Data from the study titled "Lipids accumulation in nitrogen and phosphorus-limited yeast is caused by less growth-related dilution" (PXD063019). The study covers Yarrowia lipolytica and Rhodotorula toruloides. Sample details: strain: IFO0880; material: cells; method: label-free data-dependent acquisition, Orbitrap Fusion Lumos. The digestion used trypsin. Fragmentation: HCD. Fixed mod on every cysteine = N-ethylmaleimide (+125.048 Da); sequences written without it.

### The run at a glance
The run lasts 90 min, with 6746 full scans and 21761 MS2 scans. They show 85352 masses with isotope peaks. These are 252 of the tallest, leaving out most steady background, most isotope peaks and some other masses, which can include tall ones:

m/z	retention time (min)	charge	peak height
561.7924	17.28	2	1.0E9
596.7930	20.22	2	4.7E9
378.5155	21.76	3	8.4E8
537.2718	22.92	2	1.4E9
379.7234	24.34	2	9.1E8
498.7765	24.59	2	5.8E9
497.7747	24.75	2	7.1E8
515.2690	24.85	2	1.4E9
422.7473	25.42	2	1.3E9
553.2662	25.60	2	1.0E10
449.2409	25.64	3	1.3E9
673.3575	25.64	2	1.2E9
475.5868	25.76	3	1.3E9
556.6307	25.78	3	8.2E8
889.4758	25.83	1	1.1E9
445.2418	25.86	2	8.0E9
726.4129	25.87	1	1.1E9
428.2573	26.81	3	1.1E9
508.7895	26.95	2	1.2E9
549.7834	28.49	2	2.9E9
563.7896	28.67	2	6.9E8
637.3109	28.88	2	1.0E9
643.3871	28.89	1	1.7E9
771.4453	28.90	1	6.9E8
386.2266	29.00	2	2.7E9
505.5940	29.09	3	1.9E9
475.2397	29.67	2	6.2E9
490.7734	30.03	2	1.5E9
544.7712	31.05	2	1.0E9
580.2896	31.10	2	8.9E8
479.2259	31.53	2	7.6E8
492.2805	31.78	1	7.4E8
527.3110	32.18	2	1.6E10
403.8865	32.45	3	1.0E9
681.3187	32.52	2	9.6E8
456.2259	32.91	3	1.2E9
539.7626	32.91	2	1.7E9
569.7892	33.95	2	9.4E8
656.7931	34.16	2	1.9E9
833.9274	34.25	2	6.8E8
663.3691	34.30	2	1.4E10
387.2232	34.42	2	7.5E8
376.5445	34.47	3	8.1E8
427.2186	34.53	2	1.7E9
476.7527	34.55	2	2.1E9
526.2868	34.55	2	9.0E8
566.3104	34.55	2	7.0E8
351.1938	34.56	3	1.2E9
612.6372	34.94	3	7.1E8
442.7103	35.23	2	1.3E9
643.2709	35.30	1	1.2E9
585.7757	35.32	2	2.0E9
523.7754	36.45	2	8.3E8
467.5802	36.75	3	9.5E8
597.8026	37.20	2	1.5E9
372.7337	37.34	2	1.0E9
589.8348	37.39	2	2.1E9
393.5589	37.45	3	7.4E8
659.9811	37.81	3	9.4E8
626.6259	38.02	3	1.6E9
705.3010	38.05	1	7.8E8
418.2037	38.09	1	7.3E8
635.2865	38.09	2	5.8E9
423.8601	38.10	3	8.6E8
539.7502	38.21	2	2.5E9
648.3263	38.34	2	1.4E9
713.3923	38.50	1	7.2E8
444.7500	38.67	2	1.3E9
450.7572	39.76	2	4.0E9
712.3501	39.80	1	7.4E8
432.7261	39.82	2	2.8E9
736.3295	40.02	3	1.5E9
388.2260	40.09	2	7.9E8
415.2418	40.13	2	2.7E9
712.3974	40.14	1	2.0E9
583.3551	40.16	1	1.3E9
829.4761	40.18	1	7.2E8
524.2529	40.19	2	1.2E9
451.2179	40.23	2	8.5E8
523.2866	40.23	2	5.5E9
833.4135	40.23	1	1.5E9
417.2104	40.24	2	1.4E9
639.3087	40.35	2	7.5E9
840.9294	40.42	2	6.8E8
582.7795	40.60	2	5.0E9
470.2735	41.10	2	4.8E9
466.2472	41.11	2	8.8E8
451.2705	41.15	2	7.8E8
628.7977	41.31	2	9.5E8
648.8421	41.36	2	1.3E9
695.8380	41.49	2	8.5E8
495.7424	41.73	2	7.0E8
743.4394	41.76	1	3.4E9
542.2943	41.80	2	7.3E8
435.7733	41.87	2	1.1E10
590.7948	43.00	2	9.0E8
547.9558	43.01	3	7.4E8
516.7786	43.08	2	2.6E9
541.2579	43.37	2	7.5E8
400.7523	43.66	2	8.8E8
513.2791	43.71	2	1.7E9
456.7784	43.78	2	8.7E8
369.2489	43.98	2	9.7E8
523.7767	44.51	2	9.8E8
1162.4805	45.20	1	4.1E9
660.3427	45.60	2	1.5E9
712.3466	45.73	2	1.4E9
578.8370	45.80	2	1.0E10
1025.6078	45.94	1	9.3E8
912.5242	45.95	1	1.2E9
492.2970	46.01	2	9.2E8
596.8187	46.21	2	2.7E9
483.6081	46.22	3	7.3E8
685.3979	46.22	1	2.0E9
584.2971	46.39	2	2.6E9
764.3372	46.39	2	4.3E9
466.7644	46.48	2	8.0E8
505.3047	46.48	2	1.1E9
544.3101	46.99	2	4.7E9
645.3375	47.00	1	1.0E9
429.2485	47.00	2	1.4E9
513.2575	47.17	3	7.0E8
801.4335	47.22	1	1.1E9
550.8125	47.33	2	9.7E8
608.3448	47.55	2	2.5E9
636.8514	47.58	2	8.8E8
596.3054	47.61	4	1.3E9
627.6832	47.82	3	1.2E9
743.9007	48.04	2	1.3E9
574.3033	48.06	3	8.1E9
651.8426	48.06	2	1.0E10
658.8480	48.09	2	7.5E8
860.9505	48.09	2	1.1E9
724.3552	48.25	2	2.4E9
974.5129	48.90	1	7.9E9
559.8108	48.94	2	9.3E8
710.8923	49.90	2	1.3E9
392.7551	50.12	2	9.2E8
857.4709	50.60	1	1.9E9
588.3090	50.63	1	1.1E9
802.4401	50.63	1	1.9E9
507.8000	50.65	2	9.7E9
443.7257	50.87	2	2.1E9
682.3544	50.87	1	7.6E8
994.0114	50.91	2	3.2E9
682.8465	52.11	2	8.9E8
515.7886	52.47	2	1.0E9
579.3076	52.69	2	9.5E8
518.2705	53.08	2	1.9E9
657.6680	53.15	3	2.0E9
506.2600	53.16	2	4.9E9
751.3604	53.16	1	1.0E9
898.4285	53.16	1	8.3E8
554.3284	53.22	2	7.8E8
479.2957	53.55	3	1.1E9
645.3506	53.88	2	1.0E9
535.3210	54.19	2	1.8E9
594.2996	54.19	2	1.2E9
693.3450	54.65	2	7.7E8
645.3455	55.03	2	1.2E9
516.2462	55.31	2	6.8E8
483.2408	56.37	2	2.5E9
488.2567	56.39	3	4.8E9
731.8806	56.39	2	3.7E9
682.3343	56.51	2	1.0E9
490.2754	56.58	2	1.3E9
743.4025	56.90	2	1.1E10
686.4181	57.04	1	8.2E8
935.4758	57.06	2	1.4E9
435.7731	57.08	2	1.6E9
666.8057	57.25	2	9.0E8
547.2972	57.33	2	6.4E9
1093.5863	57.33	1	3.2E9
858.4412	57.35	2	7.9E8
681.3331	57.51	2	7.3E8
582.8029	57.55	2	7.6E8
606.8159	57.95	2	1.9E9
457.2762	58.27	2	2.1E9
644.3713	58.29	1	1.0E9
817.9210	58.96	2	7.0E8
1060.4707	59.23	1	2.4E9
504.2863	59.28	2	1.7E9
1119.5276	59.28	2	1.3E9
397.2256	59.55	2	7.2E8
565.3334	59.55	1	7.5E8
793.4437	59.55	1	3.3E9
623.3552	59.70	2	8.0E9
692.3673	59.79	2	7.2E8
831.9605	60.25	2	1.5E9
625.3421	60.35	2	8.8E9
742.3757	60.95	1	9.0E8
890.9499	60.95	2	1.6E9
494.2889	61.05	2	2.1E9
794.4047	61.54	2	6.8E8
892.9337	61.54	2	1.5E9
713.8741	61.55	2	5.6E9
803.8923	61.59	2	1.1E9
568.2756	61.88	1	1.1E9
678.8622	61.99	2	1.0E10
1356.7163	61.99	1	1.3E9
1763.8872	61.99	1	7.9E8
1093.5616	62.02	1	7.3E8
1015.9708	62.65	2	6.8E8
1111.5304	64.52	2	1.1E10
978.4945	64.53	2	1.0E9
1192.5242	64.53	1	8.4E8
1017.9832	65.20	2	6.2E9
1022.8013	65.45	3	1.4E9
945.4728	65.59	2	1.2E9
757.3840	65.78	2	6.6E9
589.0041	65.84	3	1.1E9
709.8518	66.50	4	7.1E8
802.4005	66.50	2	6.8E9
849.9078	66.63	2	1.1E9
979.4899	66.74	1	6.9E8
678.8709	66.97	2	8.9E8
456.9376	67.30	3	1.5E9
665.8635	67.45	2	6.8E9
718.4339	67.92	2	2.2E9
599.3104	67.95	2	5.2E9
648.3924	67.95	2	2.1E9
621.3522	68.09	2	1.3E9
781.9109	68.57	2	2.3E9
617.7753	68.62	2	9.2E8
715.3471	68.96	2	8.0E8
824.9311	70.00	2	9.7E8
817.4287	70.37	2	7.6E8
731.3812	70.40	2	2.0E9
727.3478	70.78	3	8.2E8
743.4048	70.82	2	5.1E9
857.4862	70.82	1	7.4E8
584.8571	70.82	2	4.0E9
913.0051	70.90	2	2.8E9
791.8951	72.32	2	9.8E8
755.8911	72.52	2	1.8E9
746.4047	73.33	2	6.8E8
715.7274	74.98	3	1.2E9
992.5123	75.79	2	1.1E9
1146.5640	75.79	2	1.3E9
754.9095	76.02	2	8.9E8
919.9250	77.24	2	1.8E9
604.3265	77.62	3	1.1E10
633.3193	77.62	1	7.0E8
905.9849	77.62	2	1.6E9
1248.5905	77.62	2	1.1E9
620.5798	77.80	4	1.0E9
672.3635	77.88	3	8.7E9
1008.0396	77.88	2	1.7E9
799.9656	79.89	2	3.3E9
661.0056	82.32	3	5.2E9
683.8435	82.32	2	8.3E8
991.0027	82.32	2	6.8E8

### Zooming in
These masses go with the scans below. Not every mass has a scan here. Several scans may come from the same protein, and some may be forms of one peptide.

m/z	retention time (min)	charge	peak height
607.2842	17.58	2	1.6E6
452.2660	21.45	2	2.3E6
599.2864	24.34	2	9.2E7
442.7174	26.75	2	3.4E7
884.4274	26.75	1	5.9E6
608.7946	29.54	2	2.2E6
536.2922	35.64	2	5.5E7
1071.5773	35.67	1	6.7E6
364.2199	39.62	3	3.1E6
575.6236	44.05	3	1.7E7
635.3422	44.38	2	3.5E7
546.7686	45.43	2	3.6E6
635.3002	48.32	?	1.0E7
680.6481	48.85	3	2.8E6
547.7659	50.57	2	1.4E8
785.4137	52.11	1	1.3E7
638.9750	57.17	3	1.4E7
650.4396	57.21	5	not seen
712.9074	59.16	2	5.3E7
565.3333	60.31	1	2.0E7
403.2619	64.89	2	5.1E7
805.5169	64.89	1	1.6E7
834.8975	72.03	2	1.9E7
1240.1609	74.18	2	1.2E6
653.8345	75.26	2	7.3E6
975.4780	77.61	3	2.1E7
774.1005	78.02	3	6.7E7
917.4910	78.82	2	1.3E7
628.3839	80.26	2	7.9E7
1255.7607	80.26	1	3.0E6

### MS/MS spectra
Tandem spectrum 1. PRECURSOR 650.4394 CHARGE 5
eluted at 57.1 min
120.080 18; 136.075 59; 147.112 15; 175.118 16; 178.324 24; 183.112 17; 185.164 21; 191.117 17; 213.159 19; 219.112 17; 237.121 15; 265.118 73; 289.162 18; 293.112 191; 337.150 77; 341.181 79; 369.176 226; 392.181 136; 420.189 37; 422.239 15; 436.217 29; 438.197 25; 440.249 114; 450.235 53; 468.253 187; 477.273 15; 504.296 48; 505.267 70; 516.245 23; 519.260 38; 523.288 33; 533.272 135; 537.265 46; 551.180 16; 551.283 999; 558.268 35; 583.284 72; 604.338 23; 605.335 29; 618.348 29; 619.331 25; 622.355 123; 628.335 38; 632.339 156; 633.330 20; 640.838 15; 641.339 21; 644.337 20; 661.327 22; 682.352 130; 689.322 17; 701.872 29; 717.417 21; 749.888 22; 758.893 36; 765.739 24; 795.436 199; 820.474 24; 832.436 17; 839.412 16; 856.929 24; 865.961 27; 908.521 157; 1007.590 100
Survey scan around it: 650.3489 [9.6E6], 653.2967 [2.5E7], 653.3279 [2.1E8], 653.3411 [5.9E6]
Candidate peptides: not identified

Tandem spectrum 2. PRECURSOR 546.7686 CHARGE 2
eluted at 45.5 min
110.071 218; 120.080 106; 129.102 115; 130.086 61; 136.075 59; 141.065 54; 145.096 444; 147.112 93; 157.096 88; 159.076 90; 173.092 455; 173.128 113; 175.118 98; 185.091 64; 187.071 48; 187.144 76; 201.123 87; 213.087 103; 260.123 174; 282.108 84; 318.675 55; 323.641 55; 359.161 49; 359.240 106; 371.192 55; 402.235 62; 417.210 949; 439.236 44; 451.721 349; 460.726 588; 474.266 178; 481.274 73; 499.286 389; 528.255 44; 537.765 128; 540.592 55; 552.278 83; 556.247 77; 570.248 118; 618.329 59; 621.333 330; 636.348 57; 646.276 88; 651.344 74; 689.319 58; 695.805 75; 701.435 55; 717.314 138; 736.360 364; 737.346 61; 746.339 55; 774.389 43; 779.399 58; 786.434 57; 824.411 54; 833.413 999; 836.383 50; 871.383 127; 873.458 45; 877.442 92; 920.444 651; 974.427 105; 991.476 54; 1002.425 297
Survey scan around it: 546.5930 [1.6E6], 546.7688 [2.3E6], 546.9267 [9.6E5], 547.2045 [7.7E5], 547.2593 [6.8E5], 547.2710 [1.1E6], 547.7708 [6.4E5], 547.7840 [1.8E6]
Candidate peptides:
* TASPDFDIAR | 0.99
Source protein: BY PROTMAP: gi|472587693|gb|EMS25189.1| DNA polymerase phi subunit [Rhodosporidium toruloides NP11] gi|647398750|emb|CDR42965.1| RHTO0S07e05952g1_1 [Rhodosporidium toruloides] (FGENESH: predicted gene_7.177, A0A0K3CL55)
Identified fragments:
175.12	y1
359.24	y3
474.27	y4
621.33	y5
736.36	y6
833.41	y7
417.21	y7^2
920.44	y8
460.73	y8^2
991.48	y9
173.09	b2
260.12	b3
451.72	y8-H2O^2
145.10	a2
537.77	parent-H2O^2
141.07	internal AS-H2O
157.10	internal SP-CO
159.08	internal AS
185.09	internal SP
213.09	internal PD
120.08	imm F

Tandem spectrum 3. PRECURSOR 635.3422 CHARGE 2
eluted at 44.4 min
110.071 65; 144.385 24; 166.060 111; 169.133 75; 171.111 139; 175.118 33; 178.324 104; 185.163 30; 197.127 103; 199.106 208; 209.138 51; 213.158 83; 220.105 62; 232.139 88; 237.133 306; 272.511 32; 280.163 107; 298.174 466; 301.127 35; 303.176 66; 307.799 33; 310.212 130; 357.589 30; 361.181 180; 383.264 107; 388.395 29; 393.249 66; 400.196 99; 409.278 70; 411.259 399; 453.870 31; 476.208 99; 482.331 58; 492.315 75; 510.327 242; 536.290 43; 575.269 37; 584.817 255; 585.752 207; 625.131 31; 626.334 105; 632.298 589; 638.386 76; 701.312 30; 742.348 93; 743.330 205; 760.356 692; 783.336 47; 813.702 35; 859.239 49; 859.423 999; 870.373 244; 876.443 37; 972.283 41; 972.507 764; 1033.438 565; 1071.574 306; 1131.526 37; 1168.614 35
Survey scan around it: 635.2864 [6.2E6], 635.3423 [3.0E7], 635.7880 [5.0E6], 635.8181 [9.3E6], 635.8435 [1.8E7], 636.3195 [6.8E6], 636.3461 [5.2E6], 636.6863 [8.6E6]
Candidate peptides:
* TPVLVQGVDEGR | 0.99
Source protein: Nucleoporin Nup120/160-domain containing protein (FGENESH: predicted gene_9.395, A0A0K3CJT4)
Identified fragments:
175.12	y1
232.14	y2
361.18	y3
476.21	y4
632.30	y6
760.36	y7
859.42	y8
972.51	y9
1071.57	y10
536.29	y10^2
584.82	y11^2
199.11	b2
298.17	b3
411.26	b4
510.33	b5
638.39	b6
742.35	y7-H2O
743.33	y7-NH3
280.16	b3-H2O
393.25	b4-H2O
492.32	b5-H2O
171.11	a2
383.26	a4
482.33	a5
626.33	parent-H2O^2
169.13	internal PV-CO
185.16	internal VL-CO
197.13	internal PV
213.16	internal VL
310.21	internal PVL
409.28	internal PVLV
Likely interfering peptide: VHYSSMFDAGR, charge 2, m/z 635.29; its peaks: b2 237.13, y3 303.18, b3 400.20, y7 783.34, y8 870.37, y9 1033.44

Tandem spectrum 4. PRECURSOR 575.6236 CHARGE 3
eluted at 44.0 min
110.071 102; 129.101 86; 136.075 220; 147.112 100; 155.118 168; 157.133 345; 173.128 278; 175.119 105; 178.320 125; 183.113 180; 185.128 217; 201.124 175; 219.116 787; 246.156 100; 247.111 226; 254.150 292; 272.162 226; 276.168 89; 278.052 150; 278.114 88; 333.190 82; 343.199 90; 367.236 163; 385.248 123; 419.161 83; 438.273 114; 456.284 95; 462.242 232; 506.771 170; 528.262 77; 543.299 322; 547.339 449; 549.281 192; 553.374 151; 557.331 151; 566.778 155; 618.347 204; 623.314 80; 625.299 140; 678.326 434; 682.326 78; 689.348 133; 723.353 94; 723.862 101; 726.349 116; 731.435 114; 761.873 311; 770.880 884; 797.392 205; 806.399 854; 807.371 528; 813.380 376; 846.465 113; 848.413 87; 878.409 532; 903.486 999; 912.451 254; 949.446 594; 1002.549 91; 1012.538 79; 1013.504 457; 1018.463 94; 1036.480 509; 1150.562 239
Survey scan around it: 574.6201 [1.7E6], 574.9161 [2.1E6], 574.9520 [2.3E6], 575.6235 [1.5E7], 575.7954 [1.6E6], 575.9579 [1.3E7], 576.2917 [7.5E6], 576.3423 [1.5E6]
Candidate peptides:
* IAYNLHTVSTYEGTR | 0.99
Source protein: RHTO0S06e01838g1_1 (RHTO0S_06e01838g, A0A061AW73)
Identified fragments:
175.12	y1
276.17	y2
333.19	y3
625.30	y5
726.35	y6
813.38	y7
912.45	y8
1013.50	y9
1150.56	y10
689.35	y12^2
770.88	y13^2
806.40	y14^2
185.13	b2
462.24	b4
566.78	y10-H2O^2
761.87	y13-H2O^2
797.39	y14-H2O^2
623.31	b11-H2O^2
157.13	a2
528.26	internal YNLH
110.07	imm H
136.08	imm Y

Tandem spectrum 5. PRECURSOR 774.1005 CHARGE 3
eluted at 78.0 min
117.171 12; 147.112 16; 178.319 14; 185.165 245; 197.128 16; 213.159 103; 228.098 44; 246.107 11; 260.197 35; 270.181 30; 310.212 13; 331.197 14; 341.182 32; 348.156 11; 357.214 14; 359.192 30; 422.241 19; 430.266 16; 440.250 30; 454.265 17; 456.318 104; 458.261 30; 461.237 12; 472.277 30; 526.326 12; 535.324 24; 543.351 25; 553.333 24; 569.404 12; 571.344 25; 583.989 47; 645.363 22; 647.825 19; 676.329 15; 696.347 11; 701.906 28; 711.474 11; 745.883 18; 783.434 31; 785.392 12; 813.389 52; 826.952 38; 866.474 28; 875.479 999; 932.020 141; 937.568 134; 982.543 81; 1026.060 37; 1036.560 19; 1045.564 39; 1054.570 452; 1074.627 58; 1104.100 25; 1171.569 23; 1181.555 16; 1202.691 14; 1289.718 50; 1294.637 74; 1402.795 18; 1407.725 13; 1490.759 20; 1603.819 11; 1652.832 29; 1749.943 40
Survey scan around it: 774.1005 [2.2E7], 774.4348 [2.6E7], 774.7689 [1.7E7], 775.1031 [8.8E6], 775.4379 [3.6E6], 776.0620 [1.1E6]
Candidate peptides:
* LVGSTLPSYLSQHPEAALPVLK | 0.99
Source protein: BY PROTMAP: gi|472587693|gb|EMS25189.1| DNA polymerase phi subunit [Rhodosporidium toruloides NP11] gi|647398750|emb|CDR42965.1| RHTO0S07e05952g1_1 [Rhodosporidium toruloides] (FGENESH: predicted gene_7.177, A0A0K3CL55)
Identified fragments:
147.11	y1
260.20	y2
456.32	y4
569.40	y5
711.47	y7
937.57	y9
1074.63	y10
1202.69	y11
1289.72	y12
645.36	y12^2
1402.80	y13
701.91	y13^2
783.43	y14^2
826.95	y15^2
1749.94	y16
875.48	y16^2
932.02	y17^2
982.54	y18^2
1026.06	y19^2
1054.57	y20^2
1104.10	y21^2
213.16	b2
270.18	b3
357.21	b4
458.26	b5
571.34	b6
866.47	y16-H2O^2
1045.56	y20-H2O^2
440.25	b5-H2O
553.33	b6-H2O
185.17	a2
430.27	a5
543.35	a6
197.13	internal PV
228.10	internal GST-H2O
246.11	internal GST
310.21	internal LPV
348.16	internal PSY
359.19	internal GSTL
461.24	internal LPSY
676.33	internal PSYLSQ

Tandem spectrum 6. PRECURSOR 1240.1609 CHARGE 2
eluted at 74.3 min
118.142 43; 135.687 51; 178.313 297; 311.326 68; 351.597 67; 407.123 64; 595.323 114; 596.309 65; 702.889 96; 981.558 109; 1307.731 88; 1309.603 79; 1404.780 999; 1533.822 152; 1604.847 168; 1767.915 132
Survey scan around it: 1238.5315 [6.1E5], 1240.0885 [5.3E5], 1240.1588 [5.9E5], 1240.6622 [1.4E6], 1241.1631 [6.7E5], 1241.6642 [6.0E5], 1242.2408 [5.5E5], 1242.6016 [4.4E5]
Candidate peptides:
* VQNASLVYAEPPTGAPVPGETLIR | 0.90
Source protein: Enoyl reductase (ER) domain-containing protein (FGENESH: predicted gene_9.408, A0A0K3CPT9)
Identified fragments:
981.56	y9
1307.73	y13
1404.78	y14
702.89	y14^2
1533.82	y15
1604.85	y16
1767.92	y17
595.32	b6-H2O
596.31	b6-NH3

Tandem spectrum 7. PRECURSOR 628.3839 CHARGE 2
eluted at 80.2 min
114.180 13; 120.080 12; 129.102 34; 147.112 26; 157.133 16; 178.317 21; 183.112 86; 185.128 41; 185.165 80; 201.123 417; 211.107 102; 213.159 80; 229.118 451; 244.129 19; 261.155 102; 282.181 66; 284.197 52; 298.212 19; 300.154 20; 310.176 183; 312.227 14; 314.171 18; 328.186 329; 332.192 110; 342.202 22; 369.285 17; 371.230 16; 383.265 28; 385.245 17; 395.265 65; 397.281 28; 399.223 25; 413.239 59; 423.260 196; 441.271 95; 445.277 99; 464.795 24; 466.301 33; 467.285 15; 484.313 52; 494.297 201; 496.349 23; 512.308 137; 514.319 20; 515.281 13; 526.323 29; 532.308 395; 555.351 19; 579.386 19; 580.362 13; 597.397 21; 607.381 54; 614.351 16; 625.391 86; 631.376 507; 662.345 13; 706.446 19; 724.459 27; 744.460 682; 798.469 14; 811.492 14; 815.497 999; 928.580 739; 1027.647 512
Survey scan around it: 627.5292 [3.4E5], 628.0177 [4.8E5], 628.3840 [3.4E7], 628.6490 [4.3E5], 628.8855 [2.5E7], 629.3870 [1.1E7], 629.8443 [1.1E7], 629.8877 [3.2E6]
Candidate peptides:
* EVVLALVSLANK | 0.99
Source protein: BY PROTMAP: gi|472587693|gb|EMS25189.1| DNA polymerase phi subunit [Rhodosporidium toruloides NP11] gi|647398750|emb|CDR42965.1| RHTO0S07e05952g1_1 [Rhodosporidium toruloides] (FGENESH: predicted gene_7.177, A0A0K3CL55)
Identified fragments:
147.11	y1
261.16	y2
332.19	y3
445.28	y4
532.31	y5
631.38	y6
744.46	y7
815.50	y8
928.58	y9
464.80	y9^2
1027.65	y10
229.12	b2
328.19	b3
441.27	b4
512.31	b5
625.39	b6
724.46	b7
811.49	b8
129.10	y1-H2O
244.13	y2-NH3
515.28	y5-NH3
614.35	y6-NH3
798.47	y8-NH3
555.35	y11-NH3^2
211.11	b2-H2O
310.18	b3-H2O
423.26	b4-H2O
494.30	b5-H2O
607.38	b6-H2O
706.45	b7-H2O
201.12	a2
484.31	a5
597.40	a6
157.13	internal LA-CO
185.13	internal LA
185.17	internal VL-CO
213.16	internal VL
284.20	internal VLA
298.21	internal LAL
312.23	internal VVL
371.23	internal ALVS
383.27	internal VVLA
397.28	internal VLAL

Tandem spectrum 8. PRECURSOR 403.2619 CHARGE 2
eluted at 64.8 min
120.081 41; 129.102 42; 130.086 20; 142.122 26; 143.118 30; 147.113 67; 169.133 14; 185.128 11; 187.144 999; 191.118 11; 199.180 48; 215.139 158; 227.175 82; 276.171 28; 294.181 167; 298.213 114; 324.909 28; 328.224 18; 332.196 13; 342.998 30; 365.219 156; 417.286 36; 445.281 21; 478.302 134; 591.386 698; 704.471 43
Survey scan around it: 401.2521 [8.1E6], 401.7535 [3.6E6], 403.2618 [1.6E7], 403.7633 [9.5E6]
Candidate peptides:
* TILLAFK | 0.99
Source protein: Transportin-PC (FGENESH: predicted gene_9.360, A0A0K3CJP4)
Identified fragments:
147.11	y1
294.18	y2
365.22	y3
478.30	y4
591.39	y5
704.47	y6
215.14	b2
328.22	b3
129.10	y1-H2O
130.09	y1-NH3
276.17	y2-H2O
187.14	a2
185.13	internal LA
199.18	internal IL-CO
227.18	internal IL
298.21	internal LLA
332.20	internal LAF
445.28	internal LLAF
120.08	imm F

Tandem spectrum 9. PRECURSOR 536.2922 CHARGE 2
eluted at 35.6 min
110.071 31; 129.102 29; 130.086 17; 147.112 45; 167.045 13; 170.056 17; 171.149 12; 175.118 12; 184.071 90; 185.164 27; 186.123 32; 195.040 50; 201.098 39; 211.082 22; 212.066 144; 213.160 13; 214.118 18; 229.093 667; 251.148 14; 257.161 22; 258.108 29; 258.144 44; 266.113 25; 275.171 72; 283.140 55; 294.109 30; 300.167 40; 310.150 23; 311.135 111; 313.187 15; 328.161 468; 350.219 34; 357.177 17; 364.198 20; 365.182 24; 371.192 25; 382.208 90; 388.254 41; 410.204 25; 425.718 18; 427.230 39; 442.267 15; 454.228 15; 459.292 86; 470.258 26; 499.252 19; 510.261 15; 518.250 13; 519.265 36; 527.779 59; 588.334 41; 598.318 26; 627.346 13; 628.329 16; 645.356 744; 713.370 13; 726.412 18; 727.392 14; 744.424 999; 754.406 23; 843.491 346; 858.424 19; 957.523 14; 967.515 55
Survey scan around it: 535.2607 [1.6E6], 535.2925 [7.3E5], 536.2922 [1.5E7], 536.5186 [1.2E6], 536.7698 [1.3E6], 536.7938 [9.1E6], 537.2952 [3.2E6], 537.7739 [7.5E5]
Candidate peptides:
* NNVVGEALQK | 0.99
Source protein: methylisocitrate lyase (FGENESH: predicted gene_5.234, A0A0K3CD57)
Identified fragments:
147.11	y1
275.17	y2
388.25	y3
459.29	y4
588.33	y5
645.36	y6
744.42	y7
843.49	y8
229.09	b2
328.16	b3
427.23	b4
129.10	y1-H2O
130.09	y1-NH3
257.16	y2-H2O
258.14	y2-NH3
442.27	y4-NH3
627.35	y6-H2O
628.33	y6-NH3
726.41	y7-H2O
727.39	y7-NH3
364.20	y7-NH3^2
211.08	b2-H2O
212.07	b2-NH3
310.15	b3-H2O
311.14	b3-NH3
410.20	b4-NH3
201.10	a2
300.17	a3
527.78	parent-NH3^2
186.12	internal NV-CO
214.12	internal NV
258.11	internal GEA
313.19	internal NVV
357.18	internal VGEA
371.19	internal GEAL

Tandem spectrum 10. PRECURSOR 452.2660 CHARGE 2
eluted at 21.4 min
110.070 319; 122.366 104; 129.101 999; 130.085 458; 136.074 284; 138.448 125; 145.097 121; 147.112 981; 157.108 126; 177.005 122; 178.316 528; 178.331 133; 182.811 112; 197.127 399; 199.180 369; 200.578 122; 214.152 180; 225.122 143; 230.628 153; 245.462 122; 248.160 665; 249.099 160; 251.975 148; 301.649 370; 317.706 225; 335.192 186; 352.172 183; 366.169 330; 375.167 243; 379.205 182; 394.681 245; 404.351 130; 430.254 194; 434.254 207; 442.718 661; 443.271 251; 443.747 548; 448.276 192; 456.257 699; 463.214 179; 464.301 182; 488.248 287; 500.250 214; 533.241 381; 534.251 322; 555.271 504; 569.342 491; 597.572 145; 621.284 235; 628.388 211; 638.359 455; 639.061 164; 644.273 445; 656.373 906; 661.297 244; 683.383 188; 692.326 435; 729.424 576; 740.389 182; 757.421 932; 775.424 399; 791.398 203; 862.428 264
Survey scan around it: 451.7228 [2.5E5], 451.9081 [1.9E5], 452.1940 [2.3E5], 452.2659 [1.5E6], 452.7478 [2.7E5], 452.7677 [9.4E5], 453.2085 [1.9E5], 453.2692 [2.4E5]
Candidate peptides:
* RLGELSTK | 0.65
Source protein: Nucleoporin Nup120/160-domain containing protein (FGENESH: predicted gene_9.395, A0A0K3CJT4), if the peptide is right
Identified fragments:
147.11	y1
248.16	y2
335.19	y3
448.28	y4
456.26	b4
569.34	b5
656.37	b6
757.42	b7
129.10	y1-H2O
130.09	y1-NH3
729.42	y7-H2O
638.36	b6-H2O
740.39	b7-NH3
443.75	parent-NH3^2

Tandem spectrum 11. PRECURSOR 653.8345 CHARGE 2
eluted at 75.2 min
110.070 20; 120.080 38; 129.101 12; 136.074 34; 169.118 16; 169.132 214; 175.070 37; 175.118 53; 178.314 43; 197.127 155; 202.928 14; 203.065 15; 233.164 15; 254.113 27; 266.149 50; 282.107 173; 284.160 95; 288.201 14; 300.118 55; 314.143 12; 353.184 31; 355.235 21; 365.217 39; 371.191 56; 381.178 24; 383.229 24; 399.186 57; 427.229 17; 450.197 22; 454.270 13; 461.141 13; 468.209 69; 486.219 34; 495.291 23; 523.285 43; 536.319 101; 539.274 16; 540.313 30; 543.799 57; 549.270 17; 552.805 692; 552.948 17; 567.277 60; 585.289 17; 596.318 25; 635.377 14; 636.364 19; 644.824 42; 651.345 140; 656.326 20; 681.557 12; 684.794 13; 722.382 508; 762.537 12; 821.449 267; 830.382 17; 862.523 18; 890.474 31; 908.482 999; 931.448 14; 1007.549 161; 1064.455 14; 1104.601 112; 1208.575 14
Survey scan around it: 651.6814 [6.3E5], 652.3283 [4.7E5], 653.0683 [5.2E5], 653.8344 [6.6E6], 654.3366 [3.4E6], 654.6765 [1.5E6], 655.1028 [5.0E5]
Candidate peptides:
* DSPVSVADTFLR | 0.99
Source protein: Nucleoporin Nup120/160-domain containing protein (FGENESH: predicted gene_9.395, A0A0K3CJT4)
Identified fragments:
175.12	y1
288.20	y2
536.32	y4
651.35	y5
722.38	y6
821.45	y7
908.48	y8
1007.55	y9
1104.60	y10
552.81	y10^2
596.32	y11^2
203.07	b2
300.12	b3
399.19	b4
486.22	b5
585.29	b6
656.33	b7
353.18	y6-NH3^2
890.47	y8-H2O
543.80	y10-H2O^2
282.11	b3-H2O
381.18	b4-H2O
468.21	b5-H2O
567.28	b6-H2O
175.07	a2
371.19	a4
644.82	parent-H2O^2
169.13	internal PV-CO
197.13	internal PV
266.15	internal SPV-H2O
284.16	internal SPV
383.23	internal PVSV
120.08	imm F

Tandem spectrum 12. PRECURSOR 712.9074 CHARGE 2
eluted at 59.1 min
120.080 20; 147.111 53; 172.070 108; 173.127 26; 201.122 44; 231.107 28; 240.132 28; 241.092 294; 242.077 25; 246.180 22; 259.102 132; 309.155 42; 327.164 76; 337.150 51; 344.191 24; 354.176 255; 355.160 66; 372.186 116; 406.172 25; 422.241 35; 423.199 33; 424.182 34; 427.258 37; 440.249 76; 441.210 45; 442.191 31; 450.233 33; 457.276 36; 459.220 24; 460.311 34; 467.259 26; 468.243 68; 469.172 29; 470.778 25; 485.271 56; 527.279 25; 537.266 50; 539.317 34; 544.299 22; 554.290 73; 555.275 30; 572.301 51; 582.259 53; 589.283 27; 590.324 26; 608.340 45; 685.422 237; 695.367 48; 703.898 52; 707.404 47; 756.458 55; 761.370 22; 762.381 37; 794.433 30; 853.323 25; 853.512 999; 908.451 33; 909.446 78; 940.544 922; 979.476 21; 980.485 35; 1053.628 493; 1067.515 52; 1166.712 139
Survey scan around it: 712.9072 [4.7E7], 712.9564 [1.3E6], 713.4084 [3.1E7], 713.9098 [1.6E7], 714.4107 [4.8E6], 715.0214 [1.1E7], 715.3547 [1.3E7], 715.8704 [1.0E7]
Candidate peptides:
* NGSLLSPAPQTLVK | 0.99
Source protein: Nucleoporin Nup120/160-domain containing protein (FGENESH: predicted gene_9.395, A0A0K3CJT4)
Identified fragments:
147.11	y1
246.18	y2
460.31	y4
685.42	y6
756.46	y7
853.51	y8
427.26	y8^2
940.54	y9
470.78	y9^2
1053.63	y10
1166.71	y11
172.07	b2
259.10	b3
372.19	b4
485.27	b5
572.30	b6
241.09	b3-H2O
242.08	b3-NH3
354.18	b4-H2O
355.16	b4-NH3
467.26	b5-H2O
468.24	b5-NH3
554.29	b6-H2O
555.28	b6-NH3
231.11	a3
344.19	a4
457.28	a5
703.90	parent-H2O^2
173.13	internal SL-CO
201.12	internal SL
309.16	internal PQT-H2O
327.16	internal PQT
440.25	internal PQTL
539.32	internal PQTLV
608.34	internal PAPQTL

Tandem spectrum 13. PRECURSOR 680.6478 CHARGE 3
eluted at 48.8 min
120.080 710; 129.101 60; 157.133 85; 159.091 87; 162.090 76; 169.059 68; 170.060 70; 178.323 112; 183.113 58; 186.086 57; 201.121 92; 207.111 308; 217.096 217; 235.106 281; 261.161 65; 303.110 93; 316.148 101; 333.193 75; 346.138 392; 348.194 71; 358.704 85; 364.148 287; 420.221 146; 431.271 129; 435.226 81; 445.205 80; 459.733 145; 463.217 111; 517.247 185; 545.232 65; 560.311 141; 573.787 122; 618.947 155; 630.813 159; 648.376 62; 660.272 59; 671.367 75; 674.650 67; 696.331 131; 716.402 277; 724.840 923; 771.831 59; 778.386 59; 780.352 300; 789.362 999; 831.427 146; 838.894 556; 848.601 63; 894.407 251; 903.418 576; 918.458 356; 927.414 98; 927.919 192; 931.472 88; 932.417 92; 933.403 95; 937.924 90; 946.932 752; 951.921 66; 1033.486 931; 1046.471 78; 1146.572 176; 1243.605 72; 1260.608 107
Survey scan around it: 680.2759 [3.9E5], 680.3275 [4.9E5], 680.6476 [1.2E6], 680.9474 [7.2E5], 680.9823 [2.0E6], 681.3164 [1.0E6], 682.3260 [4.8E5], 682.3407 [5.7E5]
Candidate peptides: unassigned

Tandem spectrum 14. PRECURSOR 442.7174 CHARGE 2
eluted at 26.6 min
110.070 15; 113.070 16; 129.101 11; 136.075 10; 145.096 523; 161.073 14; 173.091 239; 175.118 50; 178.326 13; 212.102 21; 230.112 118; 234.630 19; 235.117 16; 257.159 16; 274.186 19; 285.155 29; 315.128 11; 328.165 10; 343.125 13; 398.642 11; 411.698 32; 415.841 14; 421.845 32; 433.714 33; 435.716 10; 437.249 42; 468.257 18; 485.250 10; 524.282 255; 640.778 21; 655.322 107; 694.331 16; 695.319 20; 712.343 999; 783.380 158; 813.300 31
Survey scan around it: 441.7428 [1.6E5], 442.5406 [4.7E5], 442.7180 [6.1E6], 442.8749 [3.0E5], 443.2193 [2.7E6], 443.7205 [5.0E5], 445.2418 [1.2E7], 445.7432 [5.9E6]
Candidate peptides:
* TAGMSYVR | 0.99
Source protein: Nucleoporin Nup120/160-domain containing protein (FGENESH: predicted gene_9.395, A0A0K3CJT4)
Identified fragments:
175.12	y1
274.19	y2
437.25	y3
524.28	y4
655.32	y5
328.17	y5^2
712.34	y6
783.38	y7
173.09	b2
230.11	b3
257.16	y2-NH3
694.33	y6-H2O
695.32	y6-NH3
212.10	b3-H2O
145.10	a2
433.71	parent-H2O^2
136.08	imm Y

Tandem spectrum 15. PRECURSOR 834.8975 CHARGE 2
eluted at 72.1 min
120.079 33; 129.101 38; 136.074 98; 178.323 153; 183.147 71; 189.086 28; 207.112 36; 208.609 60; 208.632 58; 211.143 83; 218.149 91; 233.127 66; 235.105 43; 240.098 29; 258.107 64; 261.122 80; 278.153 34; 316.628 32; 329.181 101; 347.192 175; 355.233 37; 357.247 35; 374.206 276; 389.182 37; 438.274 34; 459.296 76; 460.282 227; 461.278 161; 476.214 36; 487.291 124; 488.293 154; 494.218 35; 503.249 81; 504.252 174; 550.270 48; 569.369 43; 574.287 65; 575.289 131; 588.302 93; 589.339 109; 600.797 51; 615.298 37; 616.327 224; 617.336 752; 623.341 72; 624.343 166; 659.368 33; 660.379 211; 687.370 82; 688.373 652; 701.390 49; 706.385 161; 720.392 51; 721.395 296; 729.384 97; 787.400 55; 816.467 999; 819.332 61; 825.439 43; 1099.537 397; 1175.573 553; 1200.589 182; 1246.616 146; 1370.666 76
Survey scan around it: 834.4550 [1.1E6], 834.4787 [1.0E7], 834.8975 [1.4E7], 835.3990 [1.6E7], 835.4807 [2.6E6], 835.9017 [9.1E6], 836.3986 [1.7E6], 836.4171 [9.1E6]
Candidate peptides:
* TSSFAPYQWEDPLK | 0.70
Source protein: RHTO0S06e01838g1_1 (RHTO0S_06e01838g, A0A061AW73), if the peptide is right
Identified fragments:
357.25	y3
787.40	y6
1175.57	y9
1246.62	y10
189.09	b2
494.22	b5
129.10	y1-H2O
615.30	y10-NH3^2
258.11	b3-H2O
476.21	b5-H2O
120.08	imm F
136.07	imm Y

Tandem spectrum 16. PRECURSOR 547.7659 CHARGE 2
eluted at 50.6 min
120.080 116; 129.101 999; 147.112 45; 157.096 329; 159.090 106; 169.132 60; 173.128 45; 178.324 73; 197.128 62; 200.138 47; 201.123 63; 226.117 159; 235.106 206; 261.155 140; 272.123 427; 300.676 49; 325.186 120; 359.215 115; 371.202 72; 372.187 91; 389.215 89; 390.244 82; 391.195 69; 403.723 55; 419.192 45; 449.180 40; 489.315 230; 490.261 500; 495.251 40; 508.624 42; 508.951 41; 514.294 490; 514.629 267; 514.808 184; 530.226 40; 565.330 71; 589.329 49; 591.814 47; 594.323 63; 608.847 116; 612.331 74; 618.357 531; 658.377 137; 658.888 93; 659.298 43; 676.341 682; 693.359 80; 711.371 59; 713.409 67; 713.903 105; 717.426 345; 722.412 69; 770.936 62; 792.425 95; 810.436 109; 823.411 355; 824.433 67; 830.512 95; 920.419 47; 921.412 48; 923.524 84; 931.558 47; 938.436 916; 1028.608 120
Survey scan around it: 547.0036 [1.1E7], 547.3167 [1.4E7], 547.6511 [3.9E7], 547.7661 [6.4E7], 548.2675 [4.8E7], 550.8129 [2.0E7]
Candidate peptides:
* GVDFWTQNK | 0.99
Source protein: methylmalonate-semialdehyde dehydrogenase (CoA acylating) (Rt10032_c02g0941, A0A511KBZ8)
Identified fragments:
147.11	y1
261.16	y2
389.22	y3
490.26	y4
676.34	y5
823.41	y6
938.44	y7
157.10	b2
272.12	b3
419.19	b4
371.20	y3-H2O
372.19	y3-NH3
920.42	y7-H2O
921.41	y7-NH3
129.10	a2
391.20	a4
449.18	internal DFW
120.08	imm F
159.09	imm W

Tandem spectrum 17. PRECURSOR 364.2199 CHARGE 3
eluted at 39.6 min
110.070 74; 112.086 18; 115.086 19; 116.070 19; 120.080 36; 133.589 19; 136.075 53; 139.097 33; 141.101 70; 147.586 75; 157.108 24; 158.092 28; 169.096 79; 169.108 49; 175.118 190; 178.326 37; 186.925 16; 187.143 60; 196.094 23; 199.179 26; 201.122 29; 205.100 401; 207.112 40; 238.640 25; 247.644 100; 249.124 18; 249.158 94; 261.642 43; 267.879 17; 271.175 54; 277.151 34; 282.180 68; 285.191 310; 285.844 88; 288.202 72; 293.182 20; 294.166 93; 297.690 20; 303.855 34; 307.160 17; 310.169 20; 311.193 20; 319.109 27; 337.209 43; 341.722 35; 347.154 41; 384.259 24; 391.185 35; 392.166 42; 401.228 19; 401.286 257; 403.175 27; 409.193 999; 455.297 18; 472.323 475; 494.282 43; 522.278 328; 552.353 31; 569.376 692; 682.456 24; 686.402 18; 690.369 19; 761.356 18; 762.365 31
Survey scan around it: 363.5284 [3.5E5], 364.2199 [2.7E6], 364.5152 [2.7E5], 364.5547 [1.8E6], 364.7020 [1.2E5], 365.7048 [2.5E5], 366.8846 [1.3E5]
Candidate peptides:
* RHDLPALLR | 0.99
Source protein: Nucleoporin Nup120/160-domain containing protein (FGENESH: predicted gene_9.395, A0A0K3CJT4)
Identified fragments:
175.12	y1
288.20	y2
401.29	y3
472.32	y4
569.38	y5
285.19	y5^2
682.46	y6
294.17	b2
147.59	b2^2
409.19	b3
205.10	b3^2
522.28	b4
261.64	b4^2
310.17	b5^2
690.37	b6
157.11	y1-H2O
158.09	y1-NH3
271.18	y2-NH3
384.26	y3-NH3
455.30	y4-NH3
552.35	y5-NH3
391.19	b3-H2O
392.17	b3-NH3
196.09	b3-H2O^2
494.28	a4
141.10	internal PA-CO
169.10	internal PA
282.18	internal LPA
110.07	imm H
112.09	imm R-NH3

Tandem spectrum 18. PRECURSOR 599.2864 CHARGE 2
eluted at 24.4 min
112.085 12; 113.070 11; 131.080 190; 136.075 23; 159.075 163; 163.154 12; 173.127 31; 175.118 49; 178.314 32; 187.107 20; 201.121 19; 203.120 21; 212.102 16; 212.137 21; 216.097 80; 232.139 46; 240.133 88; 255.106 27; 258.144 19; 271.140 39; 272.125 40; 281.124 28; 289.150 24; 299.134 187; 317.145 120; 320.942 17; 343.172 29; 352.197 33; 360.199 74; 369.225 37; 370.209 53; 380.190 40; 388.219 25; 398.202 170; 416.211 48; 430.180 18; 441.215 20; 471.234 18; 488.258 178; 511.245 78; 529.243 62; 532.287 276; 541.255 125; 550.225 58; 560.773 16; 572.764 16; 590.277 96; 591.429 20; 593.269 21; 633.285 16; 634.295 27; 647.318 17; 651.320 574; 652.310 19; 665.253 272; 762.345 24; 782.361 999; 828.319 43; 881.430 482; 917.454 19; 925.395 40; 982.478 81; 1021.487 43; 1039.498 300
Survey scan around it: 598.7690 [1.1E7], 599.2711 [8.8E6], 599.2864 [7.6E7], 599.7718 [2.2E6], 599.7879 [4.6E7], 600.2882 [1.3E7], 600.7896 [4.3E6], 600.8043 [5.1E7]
Candidate peptides:
* SAGTVMYQQGR | 0.99
Source protein: Nucleoporin Nup120/160-domain containing protein (FGENESH: predicted gene_9.395, A0A0K3CJT4)
Identified fragments:
175.12	y1
232.14	y2
360.20	y3
488.26	y4
651.32	y5
782.36	y6
881.43	y7
441.22	y7^2
982.48	y8
1039.50	y9
159.08	b2
216.10	b3
317.15	b4
416.21	b5
343.17	y3-NH3
471.23	y4-NH3
634.30	y5-NH3
1021.49	y9-H2O
511.25	y9-H2O^2
299.13	b4-H2O
398.20	b5-H2O
529.24	b6-H2O
131.08	a2
289.15	a4
388.22	a5
590.28	parent-H2O^2
173.13	internal TV-CO
201.12	internal TV
240.13	internal GTV-H2O
258.14	internal GTV
112.09	imm R-NH3
136.08	imm Y
Likely interfering peptide: DRYDDYPPR, charge 2, m/z 598.77; its peaks: y3 369.23, y4 532.29, b4 550.23, y5 647.32, b5 665.25, y6 762.35, b6 828.32

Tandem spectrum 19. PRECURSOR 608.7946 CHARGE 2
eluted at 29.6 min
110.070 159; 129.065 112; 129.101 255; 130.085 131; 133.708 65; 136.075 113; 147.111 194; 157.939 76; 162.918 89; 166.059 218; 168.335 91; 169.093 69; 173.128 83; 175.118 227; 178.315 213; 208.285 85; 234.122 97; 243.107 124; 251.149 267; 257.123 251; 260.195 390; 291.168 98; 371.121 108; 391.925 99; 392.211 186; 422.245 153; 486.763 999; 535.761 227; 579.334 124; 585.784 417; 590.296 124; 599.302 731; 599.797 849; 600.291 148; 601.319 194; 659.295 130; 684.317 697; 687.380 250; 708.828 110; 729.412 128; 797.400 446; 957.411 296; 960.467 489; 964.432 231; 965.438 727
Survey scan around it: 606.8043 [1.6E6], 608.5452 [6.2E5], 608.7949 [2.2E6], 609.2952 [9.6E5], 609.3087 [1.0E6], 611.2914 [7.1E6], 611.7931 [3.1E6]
Candidate peptides:
* AGQYIYETGSK | 0.99
Source protein: methylmalonate-semialdehyde dehydrogenase (CoA acylating) (Rt10032_c02g0941, A0A511KBZ8)
Identified fragments:
147.11	y1
291.17	y3
392.21	y4
684.32	y6
797.40	y7
960.47	y8
129.07	b2
257.12	b3
129.10	y1-H2O
130.09	y1-NH3
535.76	y9-H2O^2
965.44	b9-H2O
599.80	parent-H2O^2
600.29	parent-NH3^2
136.08	imm Y

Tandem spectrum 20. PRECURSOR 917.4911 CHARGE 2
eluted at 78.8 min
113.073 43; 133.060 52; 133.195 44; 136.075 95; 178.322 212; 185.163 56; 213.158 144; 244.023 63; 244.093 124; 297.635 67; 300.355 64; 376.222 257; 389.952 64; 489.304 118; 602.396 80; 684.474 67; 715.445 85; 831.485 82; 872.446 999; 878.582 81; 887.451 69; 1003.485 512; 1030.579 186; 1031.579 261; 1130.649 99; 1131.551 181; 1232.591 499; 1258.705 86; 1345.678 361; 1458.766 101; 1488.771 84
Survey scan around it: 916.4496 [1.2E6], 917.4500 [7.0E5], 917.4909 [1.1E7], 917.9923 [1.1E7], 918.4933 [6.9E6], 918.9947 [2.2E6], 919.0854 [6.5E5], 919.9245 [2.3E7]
Candidate peptides:
* LVYILTQMPGEDVTVR | 0.90
Source protein: Transportin-PC (FGENESH: predicted gene_9.360, A0A0K3CJP4)
Identified fragments:
872.45	y8
1003.49	y9
1131.55	y10
1232.59	y11
1345.68	y12
1458.77	y13
213.16	b2
376.22	b3
489.30	b4
602.40	b5
831.49	b7
185.16	a2
136.08	imm Y

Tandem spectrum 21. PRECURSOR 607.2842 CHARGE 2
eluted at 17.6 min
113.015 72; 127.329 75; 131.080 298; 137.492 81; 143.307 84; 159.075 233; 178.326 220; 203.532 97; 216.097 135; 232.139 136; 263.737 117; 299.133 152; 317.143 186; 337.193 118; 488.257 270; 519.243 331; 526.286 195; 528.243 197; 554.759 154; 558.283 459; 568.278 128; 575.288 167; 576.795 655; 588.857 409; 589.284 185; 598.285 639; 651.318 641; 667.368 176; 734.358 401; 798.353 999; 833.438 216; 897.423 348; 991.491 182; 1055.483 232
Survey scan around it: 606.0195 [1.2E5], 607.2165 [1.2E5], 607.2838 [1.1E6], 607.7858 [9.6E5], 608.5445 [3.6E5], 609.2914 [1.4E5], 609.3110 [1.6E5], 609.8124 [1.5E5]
Compared with scan 18, this peptide measures about 16.00 Da heavier. Shared peaks include that scan's b2, b3, b4, y2, y4 and y5. Moved by the same mass: that scan's y6 to 798.35, y7 to 897.42, y9 to 1055.48.
Candidate peptides:
* SAGTVM(ox)YQQGR | 0.99
Source protein: Nucleoporin Nup120/160-domain containing protein (FGENESH: predicted gene_9.395, A0A0K3CJT4)
Identified fragments:
232.14	y2
488.26	y4
651.32	y5
798.35	y6
897.42	y7
1055.48	y9
528.24	y9^2
159.08	b2
216.10	b3
317.14	b4
734.36	y6-CH4SO
991.49	y9-CH4SO
519.24	y9-H2O^2
554.76	y10-H2O^2
299.13	b4-H2O
131.08	a2
575.29	parent-CH4SO^2
598.29	parent-H2O^2

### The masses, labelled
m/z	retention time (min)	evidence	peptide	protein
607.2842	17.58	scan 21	SAGTVM(ox)YQQGR	Nucleoporin Nup120/160-domain containing protein (A0A0K3CJT4)
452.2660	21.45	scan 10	RLGELSTK (uncertain)	Nucleoporin Nup120/160-domain containing protein (A0A0K3CJT4), if the peptide is right
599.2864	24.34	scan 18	SAGTVMYQQGR	Nucleoporin Nup120/160-domain containing protein (A0A0K3CJT4)
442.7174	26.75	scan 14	TAGMSYVR	Nucleoporin Nup120/160-domain containing protein (A0A0K3CJT4)
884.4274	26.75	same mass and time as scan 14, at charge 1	TAGMSYVR	Nucleoporin Nup120/160-domain containing protein (A0A0K3CJT4)
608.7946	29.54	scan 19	AGQYIYETGSK	methylmalonate-semialdehyde dehydrogenase (CoA acylating) (A0A511KBZ8)
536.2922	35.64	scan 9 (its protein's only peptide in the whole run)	NNVVGEALQK	methylisocitrate lyase (A0A0K3CD57) (rests on one peptide)
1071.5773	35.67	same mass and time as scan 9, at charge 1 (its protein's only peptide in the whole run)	NNVVGEALQK	methylisocitrate lyase (A0A0K3CD57) (rests on one peptide)
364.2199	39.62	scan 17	RHDLPALLR	Nucleoporin Nup120/160-domain containing protein (A0A0K3CJT4)
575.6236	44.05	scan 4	IAYNLHTVSTYEGTR	RHTO0S06e01838g1_1 (A0A061AW73)
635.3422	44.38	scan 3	TPVLVQGVDEGR	Nucleoporin Nup120/160-domain containing protein (A0A0K3CJT4)
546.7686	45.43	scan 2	TASPDFDIAR	BY PROTMAP: gi|472587693|gb|EMS25189.1| DNA polymerase phi subunit [Rhodosporidium toruloides NP11] gi|647398750|emb|CDR42965.1| RHTO0S07e05952g1_1 [Rhodosporidium toruloides] (A0A0K3CL55)
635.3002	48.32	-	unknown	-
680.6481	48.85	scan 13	unknown	-
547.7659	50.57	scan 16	GVDFWTQNK	methylmalonate-semialdehyde dehydrogenase (CoA acylating) (A0A511KBZ8)
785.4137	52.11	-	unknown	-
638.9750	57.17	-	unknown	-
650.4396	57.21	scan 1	unknown	-
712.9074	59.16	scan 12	NGSLLSPAPQTLVK	Nucleoporin Nup120/160-domain containing protein (A0A0K3CJT4)
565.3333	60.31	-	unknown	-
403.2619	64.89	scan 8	TILLAFK	Transportin-PC (A0A0K3CJP4)
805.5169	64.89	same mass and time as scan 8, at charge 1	TILLAFK	Transportin-PC (A0A0K3CJP4)
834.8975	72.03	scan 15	TSSFAPYQWEDPLK (uncertain)	RHTO0S06e01838g1_1 (A0A061AW73), if the peptide is right
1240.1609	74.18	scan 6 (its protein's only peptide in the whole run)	VQNASLVYAEPPTGAPVPGETLIR	Enoyl reductase (ER) domain-containing protein (A0A0K3CPT9) (rests on one peptide)
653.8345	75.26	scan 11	DSPVSVADTFLR	Nucleoporin Nup120/160-domain containing protein (A0A0K3CJT4)
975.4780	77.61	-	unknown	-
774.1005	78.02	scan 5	LVGSTLPSYLSQHPEAALPVLK	BY PROTMAP: gi|472587693|gb|EMS25189.1| DNA polymerase phi subunit [Rhodosporidium toruloides NP11] gi|647398750|emb|CDR42965.1| RHTO0S07e05952g1_1 [Rhodosporidium toruloides] (A0A0K3CL55)
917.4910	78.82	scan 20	LVYILTQMPGEDVTVR	Transportin-PC (A0A0K3CJP4)
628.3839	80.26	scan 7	EVVLALVSLANK	BY PROTMAP: gi|472587693|gb|EMS25189.1| DNA polymerase phi subunit [Rhodosporidium toruloides NP11] gi|647398750|emb|CDR42965.1| RHTO0S07e05952g1_1 [Rhodosporidium toruloides] (A0A0K3CL55)
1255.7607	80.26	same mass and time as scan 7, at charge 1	EVVLALVSLANK	BY PROTMAP: gi|472587693|gb|EMS25189.1| DNA polymerase phi subunit [Rhodosporidium toruloides NP11] gi|647398750|emb|CDR42965.1| RHTO0S07e05952g1_1 [Rhodosporidium toruloides] (A0A0K3CL55)

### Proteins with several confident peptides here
- Scans 2, 5 and 7: 3 peptides of BY PROTMAP: gi|472587693|gb|EMS25189.1| DNA polymerase phi subunit [Rhodosporidium toruloides NP11] gi|647398750|emb|CDR42965.1| RHTO0S07e05952g1_1 [Rhodosporidium toruloides] (FGENESH: predicted gene_7.177, A0A0K3CL55). These scans cover residues 152-163, 409-430 and 1109-1118 of its 1271 residues.
- Scans 3, 11, 12, 14, 17, 18 and 21: 6 peptides of Nucleoporin Nup120/160-domain containing protein (FGENESH: predicted gene_9.395, A0A0K3CJT4). These scans cover residues 257-268, 406-419, 555-566, 1046-1053, 1247-1257 and 1487-1495 of its 1580 residues. Scan 10 may belong here too.
- Scans 8 and 20: 2 peptides of Transportin-PC (FGENESH: predicted gene_9.360, A0A0K3CJP4). These scans cover residues 49-64 and 886-892 of its 921 residues.
- Scans 16 and 19: 2 peptides of methylmalonate-semialdehyde dehydrogenase (CoA acylating) (Rt10032_c02g0941, A0A511KBZ8). These scans cover residues 281-291 and 517-525 of its 549 residues.